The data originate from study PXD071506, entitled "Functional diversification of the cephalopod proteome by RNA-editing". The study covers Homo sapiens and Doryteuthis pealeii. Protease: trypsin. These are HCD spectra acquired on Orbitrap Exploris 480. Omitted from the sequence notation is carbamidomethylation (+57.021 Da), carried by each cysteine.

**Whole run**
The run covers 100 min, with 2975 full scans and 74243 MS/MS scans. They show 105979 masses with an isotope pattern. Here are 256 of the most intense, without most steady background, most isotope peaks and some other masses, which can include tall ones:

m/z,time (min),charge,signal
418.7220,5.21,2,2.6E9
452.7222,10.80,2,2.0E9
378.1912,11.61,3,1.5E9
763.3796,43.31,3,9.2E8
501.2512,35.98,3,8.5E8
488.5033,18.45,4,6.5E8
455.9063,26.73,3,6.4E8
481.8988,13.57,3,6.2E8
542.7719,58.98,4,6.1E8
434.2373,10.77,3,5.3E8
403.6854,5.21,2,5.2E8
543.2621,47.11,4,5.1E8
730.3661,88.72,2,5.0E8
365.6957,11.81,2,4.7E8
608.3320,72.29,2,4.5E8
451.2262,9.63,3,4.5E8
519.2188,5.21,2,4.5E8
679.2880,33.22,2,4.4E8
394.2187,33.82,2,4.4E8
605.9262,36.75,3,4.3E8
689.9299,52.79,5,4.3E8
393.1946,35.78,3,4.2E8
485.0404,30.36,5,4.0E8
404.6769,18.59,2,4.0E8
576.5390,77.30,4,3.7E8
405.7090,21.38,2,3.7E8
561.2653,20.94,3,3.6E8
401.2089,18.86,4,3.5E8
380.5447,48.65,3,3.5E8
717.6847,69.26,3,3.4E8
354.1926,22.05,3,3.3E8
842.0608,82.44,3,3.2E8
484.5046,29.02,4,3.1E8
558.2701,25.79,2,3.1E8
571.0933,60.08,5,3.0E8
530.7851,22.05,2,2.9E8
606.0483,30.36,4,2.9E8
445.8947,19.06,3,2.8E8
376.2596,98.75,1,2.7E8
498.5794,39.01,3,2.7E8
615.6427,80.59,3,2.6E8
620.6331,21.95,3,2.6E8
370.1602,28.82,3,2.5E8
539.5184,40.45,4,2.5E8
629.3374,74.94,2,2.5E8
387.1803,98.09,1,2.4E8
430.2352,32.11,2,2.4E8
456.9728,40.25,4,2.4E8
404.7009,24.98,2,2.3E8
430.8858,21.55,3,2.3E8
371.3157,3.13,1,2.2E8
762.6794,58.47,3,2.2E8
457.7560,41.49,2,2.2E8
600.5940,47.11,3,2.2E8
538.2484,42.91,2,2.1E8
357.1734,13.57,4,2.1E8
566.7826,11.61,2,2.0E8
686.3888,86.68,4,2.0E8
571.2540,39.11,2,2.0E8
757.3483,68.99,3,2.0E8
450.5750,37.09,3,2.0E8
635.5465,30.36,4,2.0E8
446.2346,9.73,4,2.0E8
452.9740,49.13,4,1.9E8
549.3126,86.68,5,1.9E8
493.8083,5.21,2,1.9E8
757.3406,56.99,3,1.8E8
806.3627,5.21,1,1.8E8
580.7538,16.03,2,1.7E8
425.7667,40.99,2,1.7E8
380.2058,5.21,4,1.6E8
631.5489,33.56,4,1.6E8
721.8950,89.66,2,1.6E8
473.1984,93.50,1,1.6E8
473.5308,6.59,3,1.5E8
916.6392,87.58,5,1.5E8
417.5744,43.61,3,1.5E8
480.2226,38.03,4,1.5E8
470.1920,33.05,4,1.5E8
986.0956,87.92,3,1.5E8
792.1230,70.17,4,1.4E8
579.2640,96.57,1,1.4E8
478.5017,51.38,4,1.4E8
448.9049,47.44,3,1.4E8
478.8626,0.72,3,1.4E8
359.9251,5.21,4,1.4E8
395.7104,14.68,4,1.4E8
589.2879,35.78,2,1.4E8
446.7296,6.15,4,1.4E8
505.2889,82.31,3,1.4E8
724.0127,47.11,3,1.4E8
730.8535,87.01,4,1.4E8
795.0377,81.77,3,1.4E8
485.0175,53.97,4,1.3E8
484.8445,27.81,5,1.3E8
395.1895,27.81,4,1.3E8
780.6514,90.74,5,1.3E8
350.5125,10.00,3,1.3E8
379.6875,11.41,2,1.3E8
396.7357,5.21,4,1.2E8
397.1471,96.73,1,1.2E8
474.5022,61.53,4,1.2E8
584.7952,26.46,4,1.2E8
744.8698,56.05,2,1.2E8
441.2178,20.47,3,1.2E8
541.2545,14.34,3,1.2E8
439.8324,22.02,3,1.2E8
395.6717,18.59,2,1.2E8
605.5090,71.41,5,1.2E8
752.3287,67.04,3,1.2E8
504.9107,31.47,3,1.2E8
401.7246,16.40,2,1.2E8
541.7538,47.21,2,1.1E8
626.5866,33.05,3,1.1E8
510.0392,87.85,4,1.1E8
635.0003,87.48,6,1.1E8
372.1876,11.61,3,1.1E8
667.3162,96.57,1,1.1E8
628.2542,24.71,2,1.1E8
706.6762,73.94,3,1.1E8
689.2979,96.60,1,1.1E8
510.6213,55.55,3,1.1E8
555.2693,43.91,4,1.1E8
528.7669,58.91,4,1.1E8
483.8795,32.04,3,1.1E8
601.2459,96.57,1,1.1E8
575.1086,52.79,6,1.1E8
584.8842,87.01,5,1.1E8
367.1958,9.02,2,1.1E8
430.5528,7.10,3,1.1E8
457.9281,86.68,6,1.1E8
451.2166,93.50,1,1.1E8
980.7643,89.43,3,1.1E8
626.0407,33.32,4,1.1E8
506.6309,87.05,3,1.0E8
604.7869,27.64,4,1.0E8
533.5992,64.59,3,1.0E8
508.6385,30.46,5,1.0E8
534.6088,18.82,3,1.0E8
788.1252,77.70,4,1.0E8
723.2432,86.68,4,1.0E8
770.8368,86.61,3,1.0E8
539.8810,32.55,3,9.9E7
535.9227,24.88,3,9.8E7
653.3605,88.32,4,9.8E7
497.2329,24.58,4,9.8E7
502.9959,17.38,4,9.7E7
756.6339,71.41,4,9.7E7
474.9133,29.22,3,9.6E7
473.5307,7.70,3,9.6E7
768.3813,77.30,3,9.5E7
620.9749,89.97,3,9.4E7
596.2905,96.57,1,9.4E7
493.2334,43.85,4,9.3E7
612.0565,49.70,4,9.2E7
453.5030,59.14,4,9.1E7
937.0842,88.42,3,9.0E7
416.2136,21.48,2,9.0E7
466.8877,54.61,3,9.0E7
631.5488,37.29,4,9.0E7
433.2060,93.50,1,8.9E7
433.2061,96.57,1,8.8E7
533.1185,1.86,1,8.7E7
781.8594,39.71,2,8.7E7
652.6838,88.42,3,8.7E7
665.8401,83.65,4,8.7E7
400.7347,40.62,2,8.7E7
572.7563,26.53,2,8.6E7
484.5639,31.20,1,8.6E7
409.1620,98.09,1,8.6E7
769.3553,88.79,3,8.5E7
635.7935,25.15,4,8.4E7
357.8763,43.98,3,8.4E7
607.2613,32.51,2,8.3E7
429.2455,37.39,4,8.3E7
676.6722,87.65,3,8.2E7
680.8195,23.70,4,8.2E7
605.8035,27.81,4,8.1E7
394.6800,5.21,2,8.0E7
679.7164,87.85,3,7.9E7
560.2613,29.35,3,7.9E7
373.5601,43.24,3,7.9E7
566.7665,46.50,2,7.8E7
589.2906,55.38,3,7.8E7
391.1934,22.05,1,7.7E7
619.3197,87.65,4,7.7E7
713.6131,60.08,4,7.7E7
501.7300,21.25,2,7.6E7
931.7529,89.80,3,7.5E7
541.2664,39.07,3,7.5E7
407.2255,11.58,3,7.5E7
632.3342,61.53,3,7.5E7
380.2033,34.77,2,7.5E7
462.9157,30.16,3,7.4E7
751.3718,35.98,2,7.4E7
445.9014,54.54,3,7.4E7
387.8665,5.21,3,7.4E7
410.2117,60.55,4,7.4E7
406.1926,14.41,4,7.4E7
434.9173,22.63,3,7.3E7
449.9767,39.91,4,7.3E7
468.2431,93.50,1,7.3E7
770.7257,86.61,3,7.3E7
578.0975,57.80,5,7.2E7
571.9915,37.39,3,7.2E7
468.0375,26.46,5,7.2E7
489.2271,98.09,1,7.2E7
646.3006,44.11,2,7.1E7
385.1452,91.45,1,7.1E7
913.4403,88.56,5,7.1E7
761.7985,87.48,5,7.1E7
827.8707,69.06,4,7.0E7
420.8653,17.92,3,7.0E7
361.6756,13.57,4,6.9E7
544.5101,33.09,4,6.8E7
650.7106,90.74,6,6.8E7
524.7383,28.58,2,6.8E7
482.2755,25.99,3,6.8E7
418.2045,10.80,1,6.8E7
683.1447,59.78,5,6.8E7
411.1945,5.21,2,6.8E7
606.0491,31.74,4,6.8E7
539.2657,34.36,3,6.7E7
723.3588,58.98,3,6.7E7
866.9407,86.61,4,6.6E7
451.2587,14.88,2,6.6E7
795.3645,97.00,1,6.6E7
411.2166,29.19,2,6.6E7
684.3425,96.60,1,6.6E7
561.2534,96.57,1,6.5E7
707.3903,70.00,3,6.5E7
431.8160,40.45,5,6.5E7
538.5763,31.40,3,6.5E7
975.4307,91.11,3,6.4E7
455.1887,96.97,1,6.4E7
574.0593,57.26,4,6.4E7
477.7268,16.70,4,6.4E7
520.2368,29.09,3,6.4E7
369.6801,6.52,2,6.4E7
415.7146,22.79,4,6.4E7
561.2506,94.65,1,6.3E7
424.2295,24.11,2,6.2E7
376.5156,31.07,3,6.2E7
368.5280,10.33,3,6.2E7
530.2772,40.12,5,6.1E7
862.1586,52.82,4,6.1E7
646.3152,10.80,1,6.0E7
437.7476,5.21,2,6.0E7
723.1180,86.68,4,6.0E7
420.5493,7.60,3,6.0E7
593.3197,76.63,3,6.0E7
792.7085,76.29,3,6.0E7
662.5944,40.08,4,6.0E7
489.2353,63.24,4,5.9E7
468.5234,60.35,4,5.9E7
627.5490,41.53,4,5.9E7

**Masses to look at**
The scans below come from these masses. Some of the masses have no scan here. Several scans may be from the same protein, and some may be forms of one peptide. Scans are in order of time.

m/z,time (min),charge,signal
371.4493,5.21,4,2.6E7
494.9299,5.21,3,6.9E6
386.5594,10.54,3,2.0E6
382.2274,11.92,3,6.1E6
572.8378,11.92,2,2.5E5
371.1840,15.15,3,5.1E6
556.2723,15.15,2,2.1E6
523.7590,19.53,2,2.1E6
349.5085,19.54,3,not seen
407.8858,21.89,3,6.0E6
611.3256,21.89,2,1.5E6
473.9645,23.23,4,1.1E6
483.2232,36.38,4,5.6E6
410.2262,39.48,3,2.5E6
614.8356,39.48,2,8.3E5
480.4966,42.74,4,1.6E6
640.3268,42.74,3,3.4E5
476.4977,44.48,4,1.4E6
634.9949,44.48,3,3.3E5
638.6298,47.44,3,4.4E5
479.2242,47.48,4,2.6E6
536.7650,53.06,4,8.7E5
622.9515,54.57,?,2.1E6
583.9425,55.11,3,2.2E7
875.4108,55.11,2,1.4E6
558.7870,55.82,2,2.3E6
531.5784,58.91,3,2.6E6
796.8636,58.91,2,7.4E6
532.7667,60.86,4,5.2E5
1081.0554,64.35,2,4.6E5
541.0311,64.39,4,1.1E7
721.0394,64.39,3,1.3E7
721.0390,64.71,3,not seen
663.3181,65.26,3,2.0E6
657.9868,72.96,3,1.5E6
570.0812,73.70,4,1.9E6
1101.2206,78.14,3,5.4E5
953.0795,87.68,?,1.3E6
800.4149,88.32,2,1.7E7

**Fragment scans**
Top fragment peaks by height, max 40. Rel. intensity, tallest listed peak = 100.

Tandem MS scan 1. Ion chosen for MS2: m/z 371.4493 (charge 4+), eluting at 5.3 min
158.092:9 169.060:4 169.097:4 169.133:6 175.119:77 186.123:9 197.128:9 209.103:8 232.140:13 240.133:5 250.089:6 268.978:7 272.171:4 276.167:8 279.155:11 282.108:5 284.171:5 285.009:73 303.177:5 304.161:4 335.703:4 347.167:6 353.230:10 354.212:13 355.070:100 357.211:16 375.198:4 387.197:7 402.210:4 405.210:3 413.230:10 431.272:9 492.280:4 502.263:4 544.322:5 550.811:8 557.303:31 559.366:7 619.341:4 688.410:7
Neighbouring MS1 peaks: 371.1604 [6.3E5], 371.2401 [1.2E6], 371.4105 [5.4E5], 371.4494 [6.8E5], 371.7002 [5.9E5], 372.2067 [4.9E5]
Ion assignments:
ion	m/z
y1	175.119
y2	303.177
y3	431.272
y4	559.366
y5	688.410
y9^2+	550.811
y10^2+	619.341
y10^3+	413.230
y1-NH3	158.092
y5-H2O^2+	335.703
Possible sequences:
  SSAHANNLEKKQR (confident)
From: Myosin heavy chain isoform C (MYH, G4V4Y8, Doryteuthis pealeii)

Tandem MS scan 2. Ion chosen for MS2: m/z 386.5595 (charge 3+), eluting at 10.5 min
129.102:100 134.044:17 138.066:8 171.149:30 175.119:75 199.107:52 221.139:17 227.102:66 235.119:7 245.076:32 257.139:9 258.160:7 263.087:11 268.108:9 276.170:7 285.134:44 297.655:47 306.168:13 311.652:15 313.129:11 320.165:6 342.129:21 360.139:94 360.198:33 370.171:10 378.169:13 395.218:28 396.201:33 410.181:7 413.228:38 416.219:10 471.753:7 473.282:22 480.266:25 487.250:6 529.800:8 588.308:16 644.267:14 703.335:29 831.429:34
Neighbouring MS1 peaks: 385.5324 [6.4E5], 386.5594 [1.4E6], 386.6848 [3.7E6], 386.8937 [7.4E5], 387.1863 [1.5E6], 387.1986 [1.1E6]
Ion assignments:
ion	m/z
y1	175.119
y3	360.198
y4	473.282
y5	588.308
y6	703.335
y7	831.429
y7^2+	416.219
y8^2+	480.266
y9^2+	529.800
y8-NH3^2+	471.753
a2	171.149
internal KKDD	487.250
Possible sequences:
  VVKKDDIGQR (confident)
From: Myosin heavy chain isoform C (MYH, G4V4Y8, Doryteuthis pealeii)

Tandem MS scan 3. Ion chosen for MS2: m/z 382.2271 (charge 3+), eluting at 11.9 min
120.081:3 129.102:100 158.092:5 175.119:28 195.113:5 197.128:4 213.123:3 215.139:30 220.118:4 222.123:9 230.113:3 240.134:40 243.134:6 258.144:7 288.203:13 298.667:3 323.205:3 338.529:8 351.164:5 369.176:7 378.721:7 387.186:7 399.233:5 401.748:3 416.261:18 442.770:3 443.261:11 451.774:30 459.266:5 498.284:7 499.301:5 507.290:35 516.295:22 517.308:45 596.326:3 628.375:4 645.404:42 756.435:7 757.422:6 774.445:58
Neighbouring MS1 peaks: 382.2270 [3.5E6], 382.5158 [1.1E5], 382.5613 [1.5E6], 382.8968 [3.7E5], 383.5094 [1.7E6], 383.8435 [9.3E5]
Ion assignments:
ion	m/z
y1	175.119
y2	288.203
y3	416.261
y4	517.308
y5	645.404
y5^2+	323.205
y6	774.445
y7^2+	451.774
y8^2+	516.295
b2	243.134
y1-NH3	158.092
y3-NH3	399.233
y4-H2O	499.301
y6-H2O	756.435
y6-NH3	757.422
y6-H2O^2+	378.721
y7-H2O^2+	442.770
y7-NH3^2+	443.261
y8-H2O^2+	507.290
a2	215.139
internal TQ	230.113
internal EK-H2O	240.134
internal EK	258.144
internal EKE-H2O	369.176
internal EKE	387.186
Possible sequences:
  LEKEKTQLR (confident)
From: Myosin heavy chain isoform C (MYH, G4V4Y8, Doryteuthis pealeii)

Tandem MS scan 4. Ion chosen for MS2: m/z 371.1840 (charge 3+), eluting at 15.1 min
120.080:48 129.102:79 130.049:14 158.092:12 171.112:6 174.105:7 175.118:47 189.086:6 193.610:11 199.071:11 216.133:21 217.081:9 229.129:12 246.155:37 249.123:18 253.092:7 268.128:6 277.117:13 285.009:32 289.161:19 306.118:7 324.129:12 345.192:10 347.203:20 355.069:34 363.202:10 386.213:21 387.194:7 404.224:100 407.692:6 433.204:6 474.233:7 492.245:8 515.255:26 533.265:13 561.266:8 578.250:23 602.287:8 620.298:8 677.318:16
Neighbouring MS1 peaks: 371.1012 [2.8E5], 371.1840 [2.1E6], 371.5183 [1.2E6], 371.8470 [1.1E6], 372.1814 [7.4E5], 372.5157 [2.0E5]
Ion assignments:
ion	m/z
y1	175.118
y2	246.155
y3	347.203
y3^2+	174.105
y4	404.224
y5	533.265
y6	620.298
b2	216.133
b3	363.202
b4	492.245
y1-NH3	158.092
y2-NH3	229.129
y4-H2O	386.213
y4-NH3	387.194
y4-H2O^2+	193.610
y5-H2O	515.255
y6-H2O	602.287
b3-H2O	345.192
b4-H2O	474.233
b5-H2O	561.266
internal ES-CO	189.086
internal ES-H2O	199.071
internal ES	217.081
internal FE-CO	249.123
internal FE	277.117
imm F	120.080
Possible sequences:
  SKFESEGTAR (confident)
From: Myosin heavy chain isoform C (MYH, G4V4Y8, Doryteuthis pealeii)

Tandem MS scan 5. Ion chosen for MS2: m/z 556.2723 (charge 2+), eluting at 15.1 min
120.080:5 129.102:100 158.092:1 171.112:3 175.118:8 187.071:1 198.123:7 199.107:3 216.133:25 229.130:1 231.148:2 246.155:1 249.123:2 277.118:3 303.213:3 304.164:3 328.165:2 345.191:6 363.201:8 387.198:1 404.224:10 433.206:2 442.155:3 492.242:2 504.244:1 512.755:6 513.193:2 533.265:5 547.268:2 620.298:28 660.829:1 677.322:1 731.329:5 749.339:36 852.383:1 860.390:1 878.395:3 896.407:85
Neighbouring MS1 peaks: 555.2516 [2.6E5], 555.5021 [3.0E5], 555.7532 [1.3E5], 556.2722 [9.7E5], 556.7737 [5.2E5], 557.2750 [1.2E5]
The same neutral mass as scan 4, at another charge and at about the same time. Shared peaks include scan 4's b2, b3, b4, y1, y2, y4, y5 and y6.
Ion assignments:
ion	m/z
y1	175.118
y2	246.155
y4	404.224
y5	533.265
y6	620.298
y7	749.339
y8	896.407
y9^2+	512.755
b2	216.133
b3	363.201
b4	492.242
y1-NH3	158.092
y2-NH3	229.130
y4-NH3	387.198
y7-H2O	731.329
y8-H2O	878.395
y9-NH3^2+	504.244
b2-H2O	198.123
b2-NH3	199.107
b3-H2O	345.191
parent-H2O^2+	547.268
internal EG	187.071
internal FE-CO	249.123
internal FE	277.118
imm F	120.080
Possible sequences:
  SKFESEGTAR (confident)
From: Myosin heavy chain isoform C (MYH, G4V4Y8, Doryteuthis pealeii)

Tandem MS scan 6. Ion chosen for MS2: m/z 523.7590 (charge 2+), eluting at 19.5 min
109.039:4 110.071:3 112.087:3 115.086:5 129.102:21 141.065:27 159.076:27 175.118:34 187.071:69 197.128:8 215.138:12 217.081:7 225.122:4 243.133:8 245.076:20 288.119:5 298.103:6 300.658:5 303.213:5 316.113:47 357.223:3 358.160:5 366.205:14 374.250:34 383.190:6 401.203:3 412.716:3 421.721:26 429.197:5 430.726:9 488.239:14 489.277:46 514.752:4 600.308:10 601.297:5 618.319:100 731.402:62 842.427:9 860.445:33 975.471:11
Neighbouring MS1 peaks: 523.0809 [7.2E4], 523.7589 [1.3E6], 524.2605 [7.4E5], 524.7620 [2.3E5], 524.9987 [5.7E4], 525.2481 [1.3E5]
Ion assignments:
ion	m/z
y1	175.118
y2	303.213
y3	374.250
y4	489.277
y5	618.319
y6	731.402
y6^2+	366.205
y7	860.445
y7^2+	430.726
y8	975.471
y8^2+	488.239
b2	187.071
b3	316.113
b4	429.197
y3-NH3	357.223
y5-H2O	600.308
y5-NH3	601.297
y5-H2O^2+	300.658
y7-H2O	842.427
y7-H2O^2+	421.721
b3-H2O	298.103
a2	159.076
a3	288.119
a4	401.203
parent-H2O^2+	514.752
internal EL-CO	215.138
internal DE-CO	217.081
internal EL-H2O	225.122
internal EL	243.133
internal DE	245.076
internal DEL	358.160
imm R-NH3	112.087
Possible sequences:
  ADELEDAKR (confident)
From: Myosin heavy chain isoform C (MYH, G4V4Y8, Doryteuthis pealeii)

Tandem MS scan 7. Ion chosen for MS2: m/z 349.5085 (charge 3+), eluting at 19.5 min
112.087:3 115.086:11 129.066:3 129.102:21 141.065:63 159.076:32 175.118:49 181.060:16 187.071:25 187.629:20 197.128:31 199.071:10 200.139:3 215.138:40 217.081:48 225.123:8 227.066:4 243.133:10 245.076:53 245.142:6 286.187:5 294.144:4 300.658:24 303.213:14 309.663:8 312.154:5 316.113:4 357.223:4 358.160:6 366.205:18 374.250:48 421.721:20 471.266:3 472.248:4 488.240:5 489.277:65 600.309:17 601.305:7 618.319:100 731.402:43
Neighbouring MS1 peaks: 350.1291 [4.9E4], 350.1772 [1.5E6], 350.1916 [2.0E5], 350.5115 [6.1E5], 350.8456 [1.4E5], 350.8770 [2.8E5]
Same neutral mass as scan 6, at another charge and at about the same time. Recurring here: that scan's y1, y2, y3, y4, y5, y6, y6^2+ and y8^2+.
Ion assignments:
ion	m/z
y1	175.118
y2	303.213
y3	374.250
y3^2+	187.629
y4	489.277
y4^2+	245.142
y5	618.319
y5^2+	309.663
y6	731.402
y6^2+	366.205
y8^2+	488.240
b2	187.071
b3	316.113
y2-NH3	286.187
y3-NH3	357.223
y4-H2O	471.266
y4-NH3	472.248
y5-H2O	600.309
y5-H2O^2+	300.658
y7-H2O^2+	421.721
a2	159.076
internal AK	200.139
internal EL-CO	215.138
internal DE-CO	217.081
internal EL-H2O	225.123
internal DE-H2O	227.066
internal EL	243.133
internal DE	245.076
internal DEL	358.160
imm R-NH3	112.087
Possible sequences:
  ADELEDAKR (confident)
From: Myosin heavy chain isoform C (MYH, G4V4Y8, Doryteuthis pealeii)

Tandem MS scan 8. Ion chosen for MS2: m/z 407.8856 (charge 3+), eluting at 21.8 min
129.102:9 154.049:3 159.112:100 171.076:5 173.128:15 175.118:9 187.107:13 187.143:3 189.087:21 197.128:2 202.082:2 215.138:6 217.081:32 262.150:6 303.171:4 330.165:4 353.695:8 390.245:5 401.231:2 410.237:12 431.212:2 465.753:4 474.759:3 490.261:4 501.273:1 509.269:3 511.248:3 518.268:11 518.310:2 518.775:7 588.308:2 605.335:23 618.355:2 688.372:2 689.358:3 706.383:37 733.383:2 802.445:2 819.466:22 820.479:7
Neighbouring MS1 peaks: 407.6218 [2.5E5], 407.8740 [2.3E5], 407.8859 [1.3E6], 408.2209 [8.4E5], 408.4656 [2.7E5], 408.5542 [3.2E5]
Ion assignments:
ion	m/z
y1	175.118
y2	262.150
y3	390.245
y5	605.335
y5^2+	303.171
y6	706.383
y6^2+	353.695
y7	819.466
y7^2+	410.237
y8^2+	474.759
b2	187.107
y4-NH3	501.273
y5-NH3	588.308
y6-H2O	688.372
y6-NH3	689.358
y7-NH3	802.445
y7-H2O^2+	401.231
y8-H2O^2+	465.753
y9-H2O^2+	509.269
a2	159.112
internal TS-H2O	171.076
internal LT-CO	187.143
internal TS	189.087
internal LT-H2O	197.128
internal LT	215.138
internal SE	217.081
internal SEL	330.165
internal SELT	431.212
Possible sequences:
  SVSELTSQKSR (confident)
From: Myosin heavy chain isoform C (MYH, G4V4Y8, Doryteuthis pealeii)

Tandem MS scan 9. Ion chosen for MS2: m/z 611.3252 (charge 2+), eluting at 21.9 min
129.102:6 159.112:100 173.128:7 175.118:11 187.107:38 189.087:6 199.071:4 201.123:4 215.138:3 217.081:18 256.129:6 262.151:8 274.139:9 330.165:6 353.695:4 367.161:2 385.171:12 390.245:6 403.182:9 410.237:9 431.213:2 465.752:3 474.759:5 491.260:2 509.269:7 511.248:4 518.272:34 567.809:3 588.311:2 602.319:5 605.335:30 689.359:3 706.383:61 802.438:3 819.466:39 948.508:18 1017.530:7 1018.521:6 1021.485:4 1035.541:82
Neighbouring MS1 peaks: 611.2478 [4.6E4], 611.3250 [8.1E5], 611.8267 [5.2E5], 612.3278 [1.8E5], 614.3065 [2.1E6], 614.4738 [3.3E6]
The same neutral mass as scan 8, in a different charge state and at about the same time. Shared peaks include that scan's y2, y3, y5, y6, y6^2+, y7, y7^2+ and y8^2+.
Ion assignments:
ion	m/z
y1	175.118
y2	262.151
y3	390.245
y5	605.335
y6	706.383
y6^2+	353.695
y7	819.466
y7^2+	410.237
y8	948.508
y8^2+	474.759
y9	1035.541
y9^2+	518.272
y10^2+	567.809
b2	187.107
b3	274.139
b4	403.182
y5-NH3	588.311
y6-NH3	689.359
y7-NH3	802.438
y8-H2O^2+	465.752
y9-H2O	1017.530
y9-NH3	1018.521
y9-H2O^2+	509.269
b3-H2O	256.129
b4-H2O	385.171
a2	159.112
parent-H2O^2+	602.319
internal TS	189.087
internal SE-H2O	199.071
internal LT	215.138
internal SE	217.081
internal SEL	330.165
internal SELT	431.213
Possible sequences:
  SVSELTSQKSR (confident)
From: Myosin heavy chain isoform C (MYH, G4V4Y8, Doryteuthis pealeii)

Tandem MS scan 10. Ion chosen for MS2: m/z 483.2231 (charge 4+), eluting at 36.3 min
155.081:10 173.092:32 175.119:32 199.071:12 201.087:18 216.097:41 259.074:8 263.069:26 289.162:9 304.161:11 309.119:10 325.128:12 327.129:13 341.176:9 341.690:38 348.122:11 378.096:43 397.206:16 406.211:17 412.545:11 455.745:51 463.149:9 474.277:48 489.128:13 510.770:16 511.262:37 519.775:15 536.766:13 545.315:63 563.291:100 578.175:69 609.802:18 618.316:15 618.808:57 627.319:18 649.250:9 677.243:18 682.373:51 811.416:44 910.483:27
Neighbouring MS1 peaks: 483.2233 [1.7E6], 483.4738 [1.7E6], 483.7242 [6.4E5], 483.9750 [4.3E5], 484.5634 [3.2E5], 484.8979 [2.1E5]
Ion assignments:
ion	m/z
y1	175.119
y2	289.162
y4	474.277
y5	545.315
y6	682.373
y6^2+	341.690
y7	811.416
y7^2+	406.211
y8	910.483
y8^2+	455.745
y9^2+	519.775
y10^2+	563.291
y11^2+	627.319
b2	201.087
b3	348.122
b4	463.149
b5	578.175
b6	677.243
y7-H2O^2+	397.206
y9-H2O^2+	510.770
y9-NH3^2+	511.262
y11-H2O^2+	618.316
y11-NH3^2+	618.808
a2	173.092
a6	649.250
internal QS	216.097
internal M(ox)D	263.069
internal M(ox)DD	378.096
Possible sequences:
  AEM(ox)DDVQSQVEHAGKNR (confident)
From: Myosin heavy chain isoform C (MYH, G4V4Y8, Doryteuthis pealeii)

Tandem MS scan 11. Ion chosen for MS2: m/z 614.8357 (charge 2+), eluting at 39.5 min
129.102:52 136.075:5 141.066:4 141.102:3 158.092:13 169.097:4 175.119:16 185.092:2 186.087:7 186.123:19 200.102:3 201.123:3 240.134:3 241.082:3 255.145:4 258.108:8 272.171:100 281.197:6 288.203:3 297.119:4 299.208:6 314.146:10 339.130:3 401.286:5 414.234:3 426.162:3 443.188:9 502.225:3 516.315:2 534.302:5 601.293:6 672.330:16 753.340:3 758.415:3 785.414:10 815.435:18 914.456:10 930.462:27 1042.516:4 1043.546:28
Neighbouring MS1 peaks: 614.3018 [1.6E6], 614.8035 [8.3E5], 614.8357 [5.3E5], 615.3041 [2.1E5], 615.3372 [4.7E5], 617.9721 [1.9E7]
Ion assignments:
ion	m/z
y1	175.119
y2	288.203
y3	401.286
y4	516.315
y6	758.415
y7	815.435
y8	930.462
y9	1043.546
b2	186.123
b3	299.208
b4	414.234
y1-NH3	158.092
b2-NH3	169.097
b3-H2O	281.197
Possible sequences:
  GKLDGNQDLIR (confident)
From: Isocitrate dehydrogenase [NADP], mitochondrial (IDH2, P48735, Homo sapiens)

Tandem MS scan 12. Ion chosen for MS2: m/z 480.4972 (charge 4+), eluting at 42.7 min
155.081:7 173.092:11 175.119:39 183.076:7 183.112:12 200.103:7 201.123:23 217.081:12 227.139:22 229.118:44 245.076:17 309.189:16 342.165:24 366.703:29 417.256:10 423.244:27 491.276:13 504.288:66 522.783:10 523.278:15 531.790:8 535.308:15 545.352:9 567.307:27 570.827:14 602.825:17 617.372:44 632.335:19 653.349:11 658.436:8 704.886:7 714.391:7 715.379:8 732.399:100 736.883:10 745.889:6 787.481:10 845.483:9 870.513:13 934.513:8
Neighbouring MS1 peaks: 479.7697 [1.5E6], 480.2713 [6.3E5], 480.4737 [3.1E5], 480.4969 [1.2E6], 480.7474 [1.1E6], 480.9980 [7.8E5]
Ion assignments:
ion	m/z
y1	175.119
y4	545.352
y5	658.436
y6	787.481
y7	934.513
y8^2+	531.790
y9^2+	567.307
y10^2+	602.825
y11^2+	653.349
y14^2+	745.889
b2	229.118
y7-CH4SO	870.513
y8-H2O^2+	522.783
y8-NH3^2+	523.278
y9-CH4SO^2+	535.308
y10-CH4SO^2+	570.827
y14-H2O^2+	736.883
a2	201.123
Possible sequences:
  LDEAGGATAAQM(ox)ELNKKR (confident)
From: Myosin heavy chain isoform C (MYH, G4V4Y8, Doryteuthis pealeii)

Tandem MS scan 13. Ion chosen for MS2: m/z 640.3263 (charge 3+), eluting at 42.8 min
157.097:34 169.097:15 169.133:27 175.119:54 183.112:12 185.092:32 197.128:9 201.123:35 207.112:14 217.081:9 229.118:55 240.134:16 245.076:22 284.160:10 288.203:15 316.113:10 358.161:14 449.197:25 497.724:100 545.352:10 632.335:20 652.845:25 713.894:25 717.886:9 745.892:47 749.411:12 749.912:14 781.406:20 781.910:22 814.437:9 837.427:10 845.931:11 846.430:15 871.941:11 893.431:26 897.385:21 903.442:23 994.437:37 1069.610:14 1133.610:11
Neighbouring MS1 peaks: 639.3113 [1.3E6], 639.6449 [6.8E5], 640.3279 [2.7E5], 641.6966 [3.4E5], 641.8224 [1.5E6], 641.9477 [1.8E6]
The same neutral mass as scan 12, in a different charge state and at about the same time. The peaks in common include scan 12's b2, y1, y4 and y14^2+.
Ion assignments:
ion	m/z
y1	175.119
y4	545.352
y9	1133.610
y14^2+	745.892
y15^2+	781.406
y16^2+	845.931
y17^2+	903.442
b2	229.118
b3	358.161
y9-CH4SO	1069.610
y14-CH4SO^2+	713.894
y15-CH4SO^2+	749.411
a2	201.123
internal DEA	316.113
y15-CH4SO^2+ M+1	749.912
y15^2+ M+1	781.910
y16^2+ M+1	846.430
Possible sequences:
  LDEAGGATAAQM(ox)ELNKKR (probable)
From: Myosin heavy chain isoform C (MYH, G4V4Y8, Doryteuthis pealeii)

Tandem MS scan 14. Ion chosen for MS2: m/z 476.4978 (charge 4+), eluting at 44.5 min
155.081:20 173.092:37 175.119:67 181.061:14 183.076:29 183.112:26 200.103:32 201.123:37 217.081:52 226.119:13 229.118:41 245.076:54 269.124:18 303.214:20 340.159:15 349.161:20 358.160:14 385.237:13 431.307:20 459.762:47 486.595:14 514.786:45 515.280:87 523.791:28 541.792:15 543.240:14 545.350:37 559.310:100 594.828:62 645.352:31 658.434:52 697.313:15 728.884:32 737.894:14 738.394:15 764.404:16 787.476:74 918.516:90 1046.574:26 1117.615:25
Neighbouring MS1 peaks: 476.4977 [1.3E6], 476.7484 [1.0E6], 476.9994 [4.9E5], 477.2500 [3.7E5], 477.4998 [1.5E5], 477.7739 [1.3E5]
Relative to scan 13, the neutral mass is about 15.99 Da lighter. Shared peaks include that scan's b2, b3, y1 and y4. Shifted by that mass, divided by the ion's charge: scan 13's y9 to 1117.615, y14^2+ to 737.894.
Ion assignments:
ion	m/z
y1	175.119
y2	303.214
y3	431.307
y4	545.350
y5	658.434
y6	787.476
y7	918.516
y7^2+	459.762
y8	1046.574
y8^2+	523.791
y9	1117.615
y9^2+	559.310
y10^2+	594.828
y11^2+	645.352
y14^2+	737.894
b2	229.118
b3	358.160
b6	543.240
y6-H2O^2+	385.237
y8-H2O^2+	514.786
y8-NH3^2+	515.280
y14-H2O^2+	728.884
y15-H2O^2+	764.404
b8-H2O	697.313
a2	201.123
internal AT-H2O	155.081
internal AT	173.092
internal AQ	200.103
internal DE-CO	217.081
internal DE	245.076
y14^2+ M+1	738.394
Possible sequences:
  LDEAGGATAAQMELNKKR (confident)
From: Myosin heavy chain isoform C (MYH, G4V4Y8, Doryteuthis pealeii)

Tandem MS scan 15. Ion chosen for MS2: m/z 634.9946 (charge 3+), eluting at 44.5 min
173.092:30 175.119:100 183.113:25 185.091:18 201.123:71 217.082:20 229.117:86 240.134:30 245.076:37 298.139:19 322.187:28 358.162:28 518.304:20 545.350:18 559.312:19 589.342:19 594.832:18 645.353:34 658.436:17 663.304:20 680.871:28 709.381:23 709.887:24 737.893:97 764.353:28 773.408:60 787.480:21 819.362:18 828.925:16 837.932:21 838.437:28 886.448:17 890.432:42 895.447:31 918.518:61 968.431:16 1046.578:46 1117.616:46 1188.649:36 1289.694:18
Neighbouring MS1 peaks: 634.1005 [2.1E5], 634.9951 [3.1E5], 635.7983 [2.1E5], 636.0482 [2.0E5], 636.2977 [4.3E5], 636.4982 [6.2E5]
Same neutral mass as scan 14, at another charge and at about the same time. Shared peaks include that scan's y6, y7, y8, y9, y9^2+, y10^2+, y11^2+ and y14^2+.
Ion assignments:
ion	m/z
y1	175.119
y4	545.350
y5	658.436
y6	787.480
y7	918.518
y8	1046.578
y9	1117.616
y9^2+	559.312
y10	1188.649
y10^2+	594.832
y11	1289.694
y11^2+	645.353
y12^2+	680.871
y13^2+	709.381
y14^2+	737.893
y15^2+	773.408
y16^2+	837.932
y17^2+	895.447
b2	229.117
b3	358.162
y16-H2O^2+	828.925
y17-H2O^2+	886.448
b11-NH3	968.431
a2	201.123
internal AT	173.092
internal DE-CO	217.082
internal DE	245.076
y13^2+ M+1	709.887
y16^2+ M+1	838.437
Possible sequences:
  LDEAGGATAAQMELNKKR (confident)
From: Myosin heavy chain isoform C (MYH, G4V4Y8, Doryteuthis pealeii)

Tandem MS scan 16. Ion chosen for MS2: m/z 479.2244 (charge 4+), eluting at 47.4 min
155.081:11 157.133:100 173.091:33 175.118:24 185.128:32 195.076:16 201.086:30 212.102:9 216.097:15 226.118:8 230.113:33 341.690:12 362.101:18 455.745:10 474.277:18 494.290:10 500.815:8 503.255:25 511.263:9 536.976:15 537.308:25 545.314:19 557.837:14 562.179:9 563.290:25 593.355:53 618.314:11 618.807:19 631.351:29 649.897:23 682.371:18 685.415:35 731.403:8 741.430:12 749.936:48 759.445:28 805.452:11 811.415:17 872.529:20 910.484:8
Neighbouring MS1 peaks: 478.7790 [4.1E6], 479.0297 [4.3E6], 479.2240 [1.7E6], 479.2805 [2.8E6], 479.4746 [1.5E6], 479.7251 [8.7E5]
Relative to scan 10, this peptide measures about 15.99 Da lighter. The peaks in common include that scan's y4, y5, y6, y6^2+, y7, y8, y8^2+ and y10^2+. Moved by the same mass: scan 10's b5 to 562.179.
Ion assignments:
ion	m/z
y1	175.118
y4	474.277
y5	545.314
y6	682.371
y6^2+	341.690
y7	811.415
y8	910.484
y8^2+	455.745
y10^2+	563.290
b2	201.086
b5	562.179
y9-NH3^2+	511.263
y11-H2O^2+	618.314
y11-NH3^2+	618.807
a2	173.091
internal MDD	362.101
Possible sequences:
  AEMDDVQSQVEHAGKNR (confident)
From: Myosin heavy chain isoform C (MYH, G4V4Y8, Doryteuthis pealeii)

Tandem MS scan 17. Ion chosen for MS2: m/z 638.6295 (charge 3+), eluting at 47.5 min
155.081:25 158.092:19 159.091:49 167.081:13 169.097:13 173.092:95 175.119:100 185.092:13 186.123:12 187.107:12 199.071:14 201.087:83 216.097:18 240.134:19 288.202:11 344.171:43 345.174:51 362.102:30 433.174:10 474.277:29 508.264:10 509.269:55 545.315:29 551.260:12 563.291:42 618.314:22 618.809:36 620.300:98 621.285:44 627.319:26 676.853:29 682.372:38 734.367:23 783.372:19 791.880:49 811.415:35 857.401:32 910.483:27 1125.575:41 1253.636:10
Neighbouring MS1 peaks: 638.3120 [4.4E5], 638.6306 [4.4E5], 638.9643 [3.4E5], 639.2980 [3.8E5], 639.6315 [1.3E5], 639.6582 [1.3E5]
Same neutral mass as scan 16, in a different charge state and at about the same time. Recurring here: that scan's b2, y1, y4, y5, y6, y7, y8 and y10^2+.
Ion assignments:
ion	m/z
y1	175.119
y4	474.277
y5	545.315
y6	682.372
y7	811.415
y8	910.483
y10	1125.575
y10^2+	563.291
y11	1253.636
y11^2+	627.319
y12^2+	676.853
y13^2+	734.367
y14^2+	791.880
y15^2+	857.401
b2	201.087
y1-NH3	158.092
y11-H2O^2+	618.314
y11-NH3^2+	618.809
y14-NH3^2+	783.372
a2	173.092
internal GK	186.123
internal QS	216.097
internal MDD	362.102
Possible sequences:
  AEMDDVQSQVEHAGKNR (confident)
From: Myosin heavy chain isoform C (MYH, G4V4Y8, Doryteuthis pealeii)

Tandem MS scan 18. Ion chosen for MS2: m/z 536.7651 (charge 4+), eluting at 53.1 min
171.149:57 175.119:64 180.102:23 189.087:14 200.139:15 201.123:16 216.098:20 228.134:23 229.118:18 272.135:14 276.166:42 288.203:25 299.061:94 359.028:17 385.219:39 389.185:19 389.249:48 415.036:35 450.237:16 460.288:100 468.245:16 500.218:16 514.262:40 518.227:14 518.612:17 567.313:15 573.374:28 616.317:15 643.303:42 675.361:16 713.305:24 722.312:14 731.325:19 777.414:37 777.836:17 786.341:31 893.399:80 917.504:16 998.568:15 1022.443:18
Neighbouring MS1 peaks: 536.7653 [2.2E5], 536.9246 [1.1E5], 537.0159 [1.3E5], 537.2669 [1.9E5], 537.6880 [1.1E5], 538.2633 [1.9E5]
Ion assignments:
ion	m/z
y1	175.119
y2	288.203
y3	389.249
y4	460.288
y5	573.374
y8	917.504
b2	272.135
b3	385.219
b4	514.262
b5	643.303
b12^2+	722.312
b13^2+	786.341
b12-H2O^2+	713.305
internal DL-CO	201.123
internal SQ	216.098
internal DL	229.118
Possible sequences:
  RDLEEATM(ox)QHESQIATLR (confident)
From: Myosin heavy chain isoform C (MYH, G4V4Y8, Doryteuthis pealeii)

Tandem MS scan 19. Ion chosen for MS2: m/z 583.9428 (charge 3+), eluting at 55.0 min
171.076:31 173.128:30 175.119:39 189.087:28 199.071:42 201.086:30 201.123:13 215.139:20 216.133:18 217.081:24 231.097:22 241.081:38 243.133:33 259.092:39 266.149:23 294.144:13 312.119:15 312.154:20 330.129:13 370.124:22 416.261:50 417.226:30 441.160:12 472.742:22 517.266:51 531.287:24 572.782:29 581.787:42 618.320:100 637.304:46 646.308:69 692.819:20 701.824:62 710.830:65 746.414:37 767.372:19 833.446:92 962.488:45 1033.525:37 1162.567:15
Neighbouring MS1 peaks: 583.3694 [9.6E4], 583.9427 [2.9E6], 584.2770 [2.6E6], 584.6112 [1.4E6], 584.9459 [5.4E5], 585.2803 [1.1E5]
Ion assignments:
ion	m/z
y1	175.119
y3	416.261
y4	531.287
y4^2+	266.149
y5	618.320
y6	746.414
y7	833.446
y7^2+	417.226
y8	962.488
y9	1033.525
y9^2+	517.266
y10	1162.567
y10^2+	581.787
y11^2+	646.308
y12^2+	710.830
y13^2+	767.372
b2	217.081
y8-H2O^2+	472.742
y10-H2O^2+	572.782
y11-H2O^2+	637.304
y12-H2O^2+	701.824
b2-H2O	199.071
b3-H2O	312.154
a2	189.087
internal SL-CO	173.128
internal EA	201.086
internal SL	201.123
internal LE-CO	215.139
internal SK	216.133
internal EE-CO	231.097
internal EE-H2O	241.081
internal LE	243.133
internal EE	259.092
internal EEA-H2O	312.119
internal EEA	330.129
Possible sequences:
  ESLEEEAESKSDLQR (confident)
From: Myosin heavy chain isoform C (MYH, G4V4Y8, Doryteuthis pealeii)

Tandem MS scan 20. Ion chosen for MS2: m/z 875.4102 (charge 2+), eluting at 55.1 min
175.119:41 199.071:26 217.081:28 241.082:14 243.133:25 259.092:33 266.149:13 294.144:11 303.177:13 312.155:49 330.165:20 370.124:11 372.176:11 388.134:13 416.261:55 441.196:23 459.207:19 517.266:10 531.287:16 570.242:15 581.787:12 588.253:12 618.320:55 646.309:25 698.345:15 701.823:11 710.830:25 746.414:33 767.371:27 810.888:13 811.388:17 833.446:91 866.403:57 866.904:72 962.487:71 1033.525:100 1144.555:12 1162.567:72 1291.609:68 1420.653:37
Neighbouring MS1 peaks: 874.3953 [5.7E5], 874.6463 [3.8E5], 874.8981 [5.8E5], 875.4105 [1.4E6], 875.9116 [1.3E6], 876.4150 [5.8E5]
Same neutral mass as scan 19, at another charge and at about the same time. Recurring here: scan 19's y8, y9, y9^2+, y10, y10^2+, y11^2+, y12^2+ and y13^2+.
Ion assignments:
ion	m/z
y1	175.119
y2	303.177
y3	416.261
y4	531.287
y5	618.320
y6	746.414
y7	833.446
y8	962.487
y9	1033.525
y9^2+	517.266
y10	1162.567
y10^2+	581.787
y11	1291.609
y11^2+	646.309
y12	1420.653
y12^2+	710.830
y13^2+	767.371
y14^2+	810.888
b2	217.081
b3	330.165
b4	459.207
b5	588.253
y10-H2O	1144.555
y12-H2O^2+	701.823
b2-H2O	199.071
b3-H2O	312.155
b4-H2O	441.196
b5-H2O	570.242
parent-H2O^2+	866.403
internal EE-H2O	241.082
internal LE	243.133
internal EE	259.092
internal EEE-H2O	370.124
internal LEE	372.176
internal EEE	388.134
y14^2+ M+1	811.388
parent-H2O^2+ M+1	866.904
Possible sequences:
  ESLEEEAESKSDLQR (confident)
From: Myosin heavy chain isoform C (MYH, G4V4Y8, Doryteuthis pealeii)

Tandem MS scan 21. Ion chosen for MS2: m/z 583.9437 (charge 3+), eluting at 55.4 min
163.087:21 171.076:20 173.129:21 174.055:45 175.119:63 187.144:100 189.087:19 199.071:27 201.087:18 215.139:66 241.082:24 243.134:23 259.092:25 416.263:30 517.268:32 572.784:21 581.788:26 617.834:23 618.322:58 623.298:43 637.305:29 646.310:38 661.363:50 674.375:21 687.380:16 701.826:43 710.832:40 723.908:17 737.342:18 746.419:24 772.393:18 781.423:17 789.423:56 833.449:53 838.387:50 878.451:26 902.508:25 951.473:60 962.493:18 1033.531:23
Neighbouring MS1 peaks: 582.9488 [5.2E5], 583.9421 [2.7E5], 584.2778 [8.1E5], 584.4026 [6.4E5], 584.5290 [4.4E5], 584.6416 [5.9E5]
Same precursor as scan 19 and at about the same time. Shared peaks include scan 19's y6, y7, y8, y9, y9^2+, y10^2+, y11^2+ and y12^2+.
Ion assignments:
ion	m/z
y1	175.119
y3	416.263
y5	618.322
y6	746.419
y7	833.449
y8	962.493
y9	1033.531
y9^2+	517.268
y10^2+	581.788
y11^2+	646.310
y12^2+	710.832
y10-H2O^2+	572.784
y11-H2O^2+	637.305
y12-H2O^2+	701.826
b2-H2O	199.071
a2	189.087
internal EA	201.087
internal LE-CO	215.139
internal EE-H2O	241.082
internal LE	243.134
internal EE	259.092
Possible sequences:
  ESLEEEAESKSDLQR (confident)
From: Myosin heavy chain isoform C (MYH, G4V4Y8, Doryteuthis pealeii)

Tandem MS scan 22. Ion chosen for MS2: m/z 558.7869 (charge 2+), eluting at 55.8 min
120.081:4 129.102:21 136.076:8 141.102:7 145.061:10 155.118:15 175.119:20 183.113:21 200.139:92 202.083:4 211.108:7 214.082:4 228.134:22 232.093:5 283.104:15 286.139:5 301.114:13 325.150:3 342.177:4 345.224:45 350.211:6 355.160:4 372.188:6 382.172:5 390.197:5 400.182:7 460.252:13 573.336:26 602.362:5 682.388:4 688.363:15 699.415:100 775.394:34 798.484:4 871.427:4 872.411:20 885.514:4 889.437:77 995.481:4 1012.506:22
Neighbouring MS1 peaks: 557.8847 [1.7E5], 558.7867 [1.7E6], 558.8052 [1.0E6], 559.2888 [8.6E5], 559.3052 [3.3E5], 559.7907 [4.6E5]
Ion assignments:
ion	m/z
y1	175.119
y3	345.224
y4	460.252
y5	573.336
y6	688.363
y7	775.394
y8	889.437
b2	228.134
b3	342.177
y8-H2O	871.427
y8-NH3	872.411
b2-NH3	211.108
b3-NH3	325.150
a2	200.139
internal NS	202.083
internal IDG	286.139
Possible sequences:
  NLNSDIDGIR (confident)
From: Myosin heavy chain isoform C (MYH, G4V4Y8, Doryteuthis pealeii)

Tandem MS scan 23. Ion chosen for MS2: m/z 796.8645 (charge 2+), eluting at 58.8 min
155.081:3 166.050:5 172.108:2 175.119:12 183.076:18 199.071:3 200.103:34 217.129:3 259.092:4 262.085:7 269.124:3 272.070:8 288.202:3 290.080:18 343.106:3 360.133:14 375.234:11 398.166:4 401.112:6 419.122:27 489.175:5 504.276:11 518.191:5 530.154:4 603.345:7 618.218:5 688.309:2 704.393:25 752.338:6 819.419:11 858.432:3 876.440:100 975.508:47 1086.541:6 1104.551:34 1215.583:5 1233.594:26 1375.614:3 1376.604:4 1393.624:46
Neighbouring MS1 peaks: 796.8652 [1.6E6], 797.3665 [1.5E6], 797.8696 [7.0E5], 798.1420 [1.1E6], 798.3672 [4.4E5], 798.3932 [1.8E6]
Ion assignments:
ion	m/z
y1	175.119
y2	288.202
y3	375.234
y4	504.276
y5	603.345
y6	704.393
y7	819.419
y8	876.440
y9	975.508
y10	1104.551
y11	1233.594
y12	1393.624
b2	200.103
b3	360.133
b4	489.175
b5	618.218
y8-H2O	858.432
y10-H2O	1086.541
y11-H2O	1215.583
y12-H2O	1375.614
y12-NH3	1376.604
y12-H2O^2+	688.309
y13-H2O^2+	752.338
b2-NH3	183.076
b3-NH3	343.106
a2	172.108
internal EE	259.092
internal CE-CO	262.085
internal CE-H2O	272.070
internal CE	290.080
internal CEE-H2O	401.112
internal CEE	419.122
internal CEEV	518.191
Possible sequences:
  AQCEEVGDTVESLR (confident)
From: Myosin heavy chain isoform C (MYH, G4V4Y8, Doryteuthis pealeii)

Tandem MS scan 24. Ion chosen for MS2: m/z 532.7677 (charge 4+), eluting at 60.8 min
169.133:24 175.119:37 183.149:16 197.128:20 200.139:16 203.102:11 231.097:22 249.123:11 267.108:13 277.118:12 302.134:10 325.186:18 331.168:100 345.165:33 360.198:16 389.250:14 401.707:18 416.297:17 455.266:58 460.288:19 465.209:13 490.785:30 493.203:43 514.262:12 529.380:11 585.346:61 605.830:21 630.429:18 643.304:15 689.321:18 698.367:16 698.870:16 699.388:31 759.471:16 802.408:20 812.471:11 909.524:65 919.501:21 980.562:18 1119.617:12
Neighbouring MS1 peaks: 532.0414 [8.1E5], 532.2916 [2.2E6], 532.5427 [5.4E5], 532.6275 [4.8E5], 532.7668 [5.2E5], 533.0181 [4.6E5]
Relative to scan 18, this peptide measures about 15.99 Da lighter. The peaks in common include scan 18's b4, b5, y1, y3 and y4.
Ion assignments:
ion	m/z
y1	175.119
y3	389.250
y4	460.288
b4	514.262
b5	643.304
b4-NH3^2+	249.123
b8-NH3^2+	465.209
Possible sequences:
  RDLEEATMQHESQIATLR (probable)
From: Myosin heavy chain isoform C (MYH, G4V4Y8, Doryteuthis pealeii)

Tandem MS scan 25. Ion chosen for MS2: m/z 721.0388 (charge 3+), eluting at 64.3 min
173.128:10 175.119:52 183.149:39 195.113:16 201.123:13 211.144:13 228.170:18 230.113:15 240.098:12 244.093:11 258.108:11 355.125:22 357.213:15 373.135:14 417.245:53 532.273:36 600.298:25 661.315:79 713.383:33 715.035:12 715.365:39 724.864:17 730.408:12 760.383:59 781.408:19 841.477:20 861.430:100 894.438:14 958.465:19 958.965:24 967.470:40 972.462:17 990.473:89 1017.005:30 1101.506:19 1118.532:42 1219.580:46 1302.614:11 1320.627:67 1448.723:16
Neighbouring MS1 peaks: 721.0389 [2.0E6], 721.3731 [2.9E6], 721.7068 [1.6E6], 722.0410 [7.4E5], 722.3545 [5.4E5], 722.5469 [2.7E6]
Ion assignments:
ion	m/z
y1	175.119
y3	417.245
y4	532.273
y5	661.315
y6	760.383
y7	861.430
y8	990.473
y9	1118.532
y10	1219.580
y11	1320.627
y12	1448.723
y12^2+	724.864
y13^2+	781.408
y16^2+	967.470
y17^2+	1017.005
b2	228.170
b3	357.213
b5	600.298
b6	713.383
b7	841.477
y8-H2O	972.462
y9-NH3	1101.506
y11-H2O	1302.614
y15-NH3^2+	894.438
y16-H2O^2+	958.465
y16-NH3^2+	958.965
b2-NH3	211.144
parent-H2O^3+	715.035
parent-NH3^3+	715.365
internal TV-CO	173.128
internal TV	201.123
internal TQ	230.113
internal EQ-H2O	240.098
internal QD	244.093
internal EQ	258.108
internal EQD-H2O	355.125
internal EQD	373.135
Possible sequences:
  KVEQDLKTTQETVEDLER (confident)
From: Myosin heavy chain isoform C (MYH, G4V4Y8, Doryteuthis pealeii)

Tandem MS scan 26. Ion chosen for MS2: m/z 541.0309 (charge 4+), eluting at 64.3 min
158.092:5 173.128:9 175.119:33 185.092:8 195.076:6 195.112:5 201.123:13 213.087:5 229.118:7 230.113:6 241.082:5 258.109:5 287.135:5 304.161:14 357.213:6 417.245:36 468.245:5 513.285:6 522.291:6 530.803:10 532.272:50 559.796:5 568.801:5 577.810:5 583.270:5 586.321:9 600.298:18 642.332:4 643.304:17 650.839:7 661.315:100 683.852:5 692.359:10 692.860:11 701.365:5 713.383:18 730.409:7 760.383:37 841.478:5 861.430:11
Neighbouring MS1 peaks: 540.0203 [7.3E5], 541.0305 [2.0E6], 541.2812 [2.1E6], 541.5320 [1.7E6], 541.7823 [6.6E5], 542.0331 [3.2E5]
Same neutral mass as scan 25, in a different charge state and at about the same time. Recurring here: scan 25's b6, b7, y1, y3, y4, y5, y6 and y7.
Ion assignments:
ion	m/z
y1	175.119
y2	304.161
y3	417.245
y4	532.272
y5	661.315
y6	760.383
y7	861.430
b3	357.213
b5	600.298
b6	713.383
b7	841.478
b9^2+	522.291
b10^2+	586.321
b11^2+	650.839
b12^2+	701.365
y1-NH3	158.092
y2-NH3	287.135
y5-H2O	643.304
b4-NH3	468.245
b5-NH3	583.270
b9-H2O^2+	513.285
b10-NH3^2+	577.810
b11-NH3^2+	642.332
b12-H2O^2+	692.359
internal TV-CO	173.128
internal TV	201.123
internal VE	229.118
internal TQ	230.113
internal EQ	258.109
b12-H2O^2+ M+1	692.860
Possible sequences:
  KVEQDLKTTQETVEDLER (confident)
From: Myosin heavy chain isoform C (MYH, G4V4Y8, Doryteuthis pealeii)

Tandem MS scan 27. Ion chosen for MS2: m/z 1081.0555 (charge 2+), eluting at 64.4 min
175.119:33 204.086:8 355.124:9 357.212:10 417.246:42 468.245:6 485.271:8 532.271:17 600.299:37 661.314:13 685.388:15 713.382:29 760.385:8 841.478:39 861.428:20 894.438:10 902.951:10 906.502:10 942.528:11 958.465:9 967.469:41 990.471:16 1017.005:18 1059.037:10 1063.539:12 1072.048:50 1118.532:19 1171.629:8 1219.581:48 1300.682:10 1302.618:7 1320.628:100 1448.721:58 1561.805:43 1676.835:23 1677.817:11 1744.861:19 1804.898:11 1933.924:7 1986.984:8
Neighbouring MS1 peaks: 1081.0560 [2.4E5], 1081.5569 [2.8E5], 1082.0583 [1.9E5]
Same neutral mass as scan 25, in a different charge state and at about the same time. Shared peaks include scan 25's y7, y8, y9, y10, y11, y12, y16^2+ and y17^2+.
Ion assignments:
ion	m/z
y1	175.119
y3	417.246
y4	532.271
y5	661.314
y6	760.385
y7	861.428
y8	990.471
y9	1118.532
y10	1219.581
y11	1320.628
y12	1448.721
y13	1561.805
y14	1676.835
y15	1804.898
y15^2+	902.951
y16	1933.924
y16^2+	967.469
y17^2+	1017.005
b3	357.212
b4	485.271
b5	600.299
b6	713.382
b7	841.478
b8	942.528
b10	1171.629
b11	1300.682
b15	1744.861
b17	1986.984
y11-H2O	1302.618
y15-NH3^2+	894.438
y16-H2O^2+	958.465
b4-NH3	468.245
a6	685.388
parent-H2O^2+	1072.048
Possible sequences:
  KVEQDLKTTQETVEDLER (confident)
From: Myosin heavy chain isoform C (MYH, G4V4Y8, Doryteuthis pealeii)

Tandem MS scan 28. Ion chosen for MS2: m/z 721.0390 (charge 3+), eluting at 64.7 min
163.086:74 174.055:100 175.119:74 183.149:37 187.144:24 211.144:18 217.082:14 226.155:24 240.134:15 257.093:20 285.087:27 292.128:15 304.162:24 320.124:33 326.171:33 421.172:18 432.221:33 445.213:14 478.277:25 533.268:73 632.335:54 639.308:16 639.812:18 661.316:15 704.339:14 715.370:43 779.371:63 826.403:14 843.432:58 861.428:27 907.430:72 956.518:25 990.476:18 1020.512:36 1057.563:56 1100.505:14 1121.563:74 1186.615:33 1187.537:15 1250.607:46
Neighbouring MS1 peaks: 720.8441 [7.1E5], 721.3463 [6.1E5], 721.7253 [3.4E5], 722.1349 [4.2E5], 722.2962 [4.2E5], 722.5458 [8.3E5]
Same precursor as scan 25 and at about the same time. Shared peaks include scan 25's y1, y5, y7 and y8.
Ion assignments:
ion	m/z
y1	175.119
y2	304.162
y5	661.316
y7	861.428
y8	990.476
b2-NH3	211.144
parent-NH3^3+	715.370
Possible sequences:
  KVEQDLKTTQETVEDLER (probable)
From: Myosin heavy chain isoform C (MYH, G4V4Y8, Doryteuthis pealeii)

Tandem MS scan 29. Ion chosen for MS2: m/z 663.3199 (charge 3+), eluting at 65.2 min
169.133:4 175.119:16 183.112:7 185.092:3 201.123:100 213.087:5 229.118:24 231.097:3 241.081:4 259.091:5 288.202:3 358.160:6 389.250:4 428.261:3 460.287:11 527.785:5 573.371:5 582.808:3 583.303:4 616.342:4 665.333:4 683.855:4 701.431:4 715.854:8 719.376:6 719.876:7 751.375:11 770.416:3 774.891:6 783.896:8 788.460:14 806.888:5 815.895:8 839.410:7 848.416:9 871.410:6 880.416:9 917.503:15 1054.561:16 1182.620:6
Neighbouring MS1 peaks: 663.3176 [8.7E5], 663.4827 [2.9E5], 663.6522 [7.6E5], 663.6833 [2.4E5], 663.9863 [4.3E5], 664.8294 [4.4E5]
Relative to scan 18, this peptide measures about 156.09 Da lighter. Shared peaks include that scan's y1, y2, y3, y4, y5 and y8. Moved by the same mass: scan 18's b4 to 358.160 (b3 here).
Ion assignments:
ion	m/z
y1	175.119
y2	288.202
y3	389.250
y4	460.287
y5	573.371
y6	701.431
y7	788.460
y8	917.503
y9	1054.561
y9^2+	527.785
y10	1182.620
y11^2+	665.333
y12^2+	715.854
y13^2+	751.375
y14^2+	815.895
y15^2+	880.416
b2	229.118
b3	358.160
y10-H2O^2+	582.808
y10-NH3^2+	583.303
y12-CH4SO^2+	683.855
y13-CH4SO^2+	719.376
y14-CH4SO^2+	783.896
y14-H2O^2+	806.888
y15-CH4SO^2+	848.416
y15-H2O^2+	871.410
a2	201.123
internal EE-CO	231.097
internal EE-H2O	241.081
internal EE	259.091
y13-CH4SO^2+ M+1	719.876
Possible sequences:
  DLEEATM(ox)QHESQIATLR (confident)
From: Myosin heavy chain isoform C (MYH, G4V4Y8, Doryteuthis pealeii)

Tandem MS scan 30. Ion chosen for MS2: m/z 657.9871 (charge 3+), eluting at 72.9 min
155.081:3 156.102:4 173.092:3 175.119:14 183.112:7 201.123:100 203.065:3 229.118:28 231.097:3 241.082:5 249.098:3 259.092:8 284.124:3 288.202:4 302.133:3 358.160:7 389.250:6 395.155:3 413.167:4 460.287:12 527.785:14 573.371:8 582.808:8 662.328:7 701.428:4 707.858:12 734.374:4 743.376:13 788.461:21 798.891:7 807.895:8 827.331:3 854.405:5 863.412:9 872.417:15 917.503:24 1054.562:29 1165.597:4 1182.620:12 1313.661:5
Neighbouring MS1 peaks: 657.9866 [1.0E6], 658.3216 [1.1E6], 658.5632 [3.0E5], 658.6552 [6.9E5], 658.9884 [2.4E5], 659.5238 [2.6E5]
Compared with scan 29, this peptide measures about 16.00 Da lighter. Recurring here: scan 29's y4, y5, y6, y7, y8, y9, y9^2+ and y10. Shifted by that mass, divided by the ion's charge: scan 29's y12^2+ to 707.858, y13^2+ to 743.376, y14^2+ to 807.895, y15^2+ to 872.417.
Ion assignments:
ion	m/z
y1	175.119
y2	288.202
y3	389.250
y4	460.287
y5	573.371
y6	701.428
y7	788.461
y8	917.503
y9	1054.562
y9^2+	527.785
y10	1182.620
y11	1313.661
y12^2+	707.858
y13^2+	743.376
y14^2+	807.895
y15^2+	872.417
b2	229.118
b3	358.160
y10-NH3	1165.597
y10-H2O^2+	582.808
y13-H2O^2+	734.374
y14-H2O^2+	798.891
y15-H2O^2+	863.412
a2	201.123
internal AT-H2O	155.081
internal AT	173.092
internal EE-CO	231.097
internal EE-H2O	241.082
internal EE	259.092
internal EAT-H2O	284.124
internal EAT	302.133
Possible sequences:
  DLEEATMQHESQIATLR (confident)
From: Myosin heavy chain isoform C (MYH, G4V4Y8, Doryteuthis pealeii)

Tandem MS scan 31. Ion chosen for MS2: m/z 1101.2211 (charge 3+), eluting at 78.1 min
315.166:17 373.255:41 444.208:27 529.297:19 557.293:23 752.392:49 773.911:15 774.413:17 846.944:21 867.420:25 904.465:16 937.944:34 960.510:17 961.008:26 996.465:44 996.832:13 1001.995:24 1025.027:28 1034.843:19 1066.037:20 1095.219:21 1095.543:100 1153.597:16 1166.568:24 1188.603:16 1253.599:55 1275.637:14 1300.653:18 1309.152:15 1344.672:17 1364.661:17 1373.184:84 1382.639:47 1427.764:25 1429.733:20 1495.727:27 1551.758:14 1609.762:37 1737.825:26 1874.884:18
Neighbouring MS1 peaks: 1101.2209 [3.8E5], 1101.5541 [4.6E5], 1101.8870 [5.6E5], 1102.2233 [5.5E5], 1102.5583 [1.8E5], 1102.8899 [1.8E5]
Ion assignments: -
Possible sequences: unidentified

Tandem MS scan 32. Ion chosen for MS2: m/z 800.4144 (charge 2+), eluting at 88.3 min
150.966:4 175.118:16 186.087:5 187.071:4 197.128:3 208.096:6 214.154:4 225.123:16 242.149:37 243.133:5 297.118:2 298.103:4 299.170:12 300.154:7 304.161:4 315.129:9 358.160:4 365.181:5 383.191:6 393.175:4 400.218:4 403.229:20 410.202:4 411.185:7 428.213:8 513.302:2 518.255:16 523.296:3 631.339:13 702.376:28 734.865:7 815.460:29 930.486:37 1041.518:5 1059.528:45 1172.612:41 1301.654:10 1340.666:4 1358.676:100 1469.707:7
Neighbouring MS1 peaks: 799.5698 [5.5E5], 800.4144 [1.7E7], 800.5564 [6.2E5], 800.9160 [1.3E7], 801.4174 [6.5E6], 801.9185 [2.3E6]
Ion assignments:
ion	m/z
y1	175.118
y2	304.161
y3	403.229
y4	518.255
y5	631.339
y6	702.376
y7	815.460
y8	930.486
y9	1059.528
y10	1172.612
y11	1301.654
y12	1358.676
b2	242.149
b3	299.170
b4	428.213
y9-H2O	1041.518
y12-H2O	1340.666
y13-NH3	1469.707
y13-H2O^2+	734.865
b2-NH3	225.123
b4-H2O	410.202
b4-NH3	411.185
a2	214.154
a4	400.218
internal QG	186.087
internal GE	187.071
internal EL	243.133
internal QGE-H2O	297.118
internal GEL	300.154
internal QGE	315.129
internal LED	358.160
Possible sequences:
  LQGELEDLAIDVER (confident)
From: Myosin heavy chain isoform C (MYH, G4V4Y8, Doryteuthis pealeii)

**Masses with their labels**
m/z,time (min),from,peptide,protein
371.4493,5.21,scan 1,SSAHANNLEKKQR,MYH
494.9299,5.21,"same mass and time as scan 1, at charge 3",SSAHANNLEKKQR,MYH
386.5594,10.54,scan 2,VVKKDDIGQR,MYH
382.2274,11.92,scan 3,LEKEKTQLR,MYH
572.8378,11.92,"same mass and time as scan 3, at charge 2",LEKEKTQLR,MYH
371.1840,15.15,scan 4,SKFESEGTAR,MYH
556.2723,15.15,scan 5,SKFESEGTAR,MYH
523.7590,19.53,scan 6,ADELEDAKR,MYH
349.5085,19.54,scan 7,ADELEDAKR,MYH
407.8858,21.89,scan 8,SVSELTSQKSR,MYH
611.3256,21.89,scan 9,SVSELTSQKSR,MYH
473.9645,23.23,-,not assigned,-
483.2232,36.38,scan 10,AEM(ox)DDVQSQVEHAGKNR,MYH
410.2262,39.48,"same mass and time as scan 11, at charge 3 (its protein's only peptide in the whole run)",GKLDGNQDLIR,IDH2 (rests on one peptide)
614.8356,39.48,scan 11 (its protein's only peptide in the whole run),GKLDGNQDLIR,IDH2 (rests on one peptide)
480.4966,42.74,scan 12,LDEAGGATAAQM(ox)ELNKKR,MYH
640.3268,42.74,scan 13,LDEAGGATAAQM(ox)ELNKKR,MYH
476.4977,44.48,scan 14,LDEAGGATAAQMELNKKR,MYH
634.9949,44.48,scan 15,LDEAGGATAAQMELNKKR,MYH
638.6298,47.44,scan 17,AEMDDVQSQVEHAGKNR,MYH
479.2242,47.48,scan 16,AEMDDVQSQVEHAGKNR,MYH
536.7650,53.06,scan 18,RDLEEATM(ox)QHESQIATLR,MYH
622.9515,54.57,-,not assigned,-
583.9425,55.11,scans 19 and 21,ESLEEEAESKSDLQR,MYH
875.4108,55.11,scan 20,ESLEEEAESKSDLQR,MYH
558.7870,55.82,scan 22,NLNSDIDGIR,MYH
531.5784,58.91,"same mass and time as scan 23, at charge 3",AQCEEVGDTVESLR,MYH
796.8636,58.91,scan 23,AQCEEVGDTVESLR,MYH
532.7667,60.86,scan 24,RDLEEATMQHESQIATLR,MYH
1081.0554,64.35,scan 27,KVEQDLKTTQETVEDLER,MYH
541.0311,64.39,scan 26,KVEQDLKTTQETVEDLER,MYH
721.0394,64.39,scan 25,KVEQDLKTTQETVEDLER,MYH
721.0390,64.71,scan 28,KVEQDLKTTQETVEDLER,MYH
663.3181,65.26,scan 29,DLEEATM(ox)QHESQIATLR,MYH
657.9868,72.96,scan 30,DLEEATMQHESQIATLR,MYH
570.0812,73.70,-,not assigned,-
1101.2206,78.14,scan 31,not assigned,-
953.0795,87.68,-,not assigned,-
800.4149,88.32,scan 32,LQGELEDLAIDVER,MYH

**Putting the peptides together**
- Scans 1, 2, 3, 4, 5, 6, 7, 8, 9, 10, 12, 13, 14, 15, 16, 17, 18, 19, 20, 21, 22, 23, 24, 25, 26, 27, 28, 29, 30 and 32: 15 peptides of Myosin heavy chain isoform C (MYH, G4V4Y8, Doryteuthis pealeii). These scans cover residues 69-78, 1054-1071, 1150-1167, 1176-1193, 1217-1242, 1269-1279, 1335-1359, 1373-1391, 1421-1447 and 1486-1499 of its 1948 residues.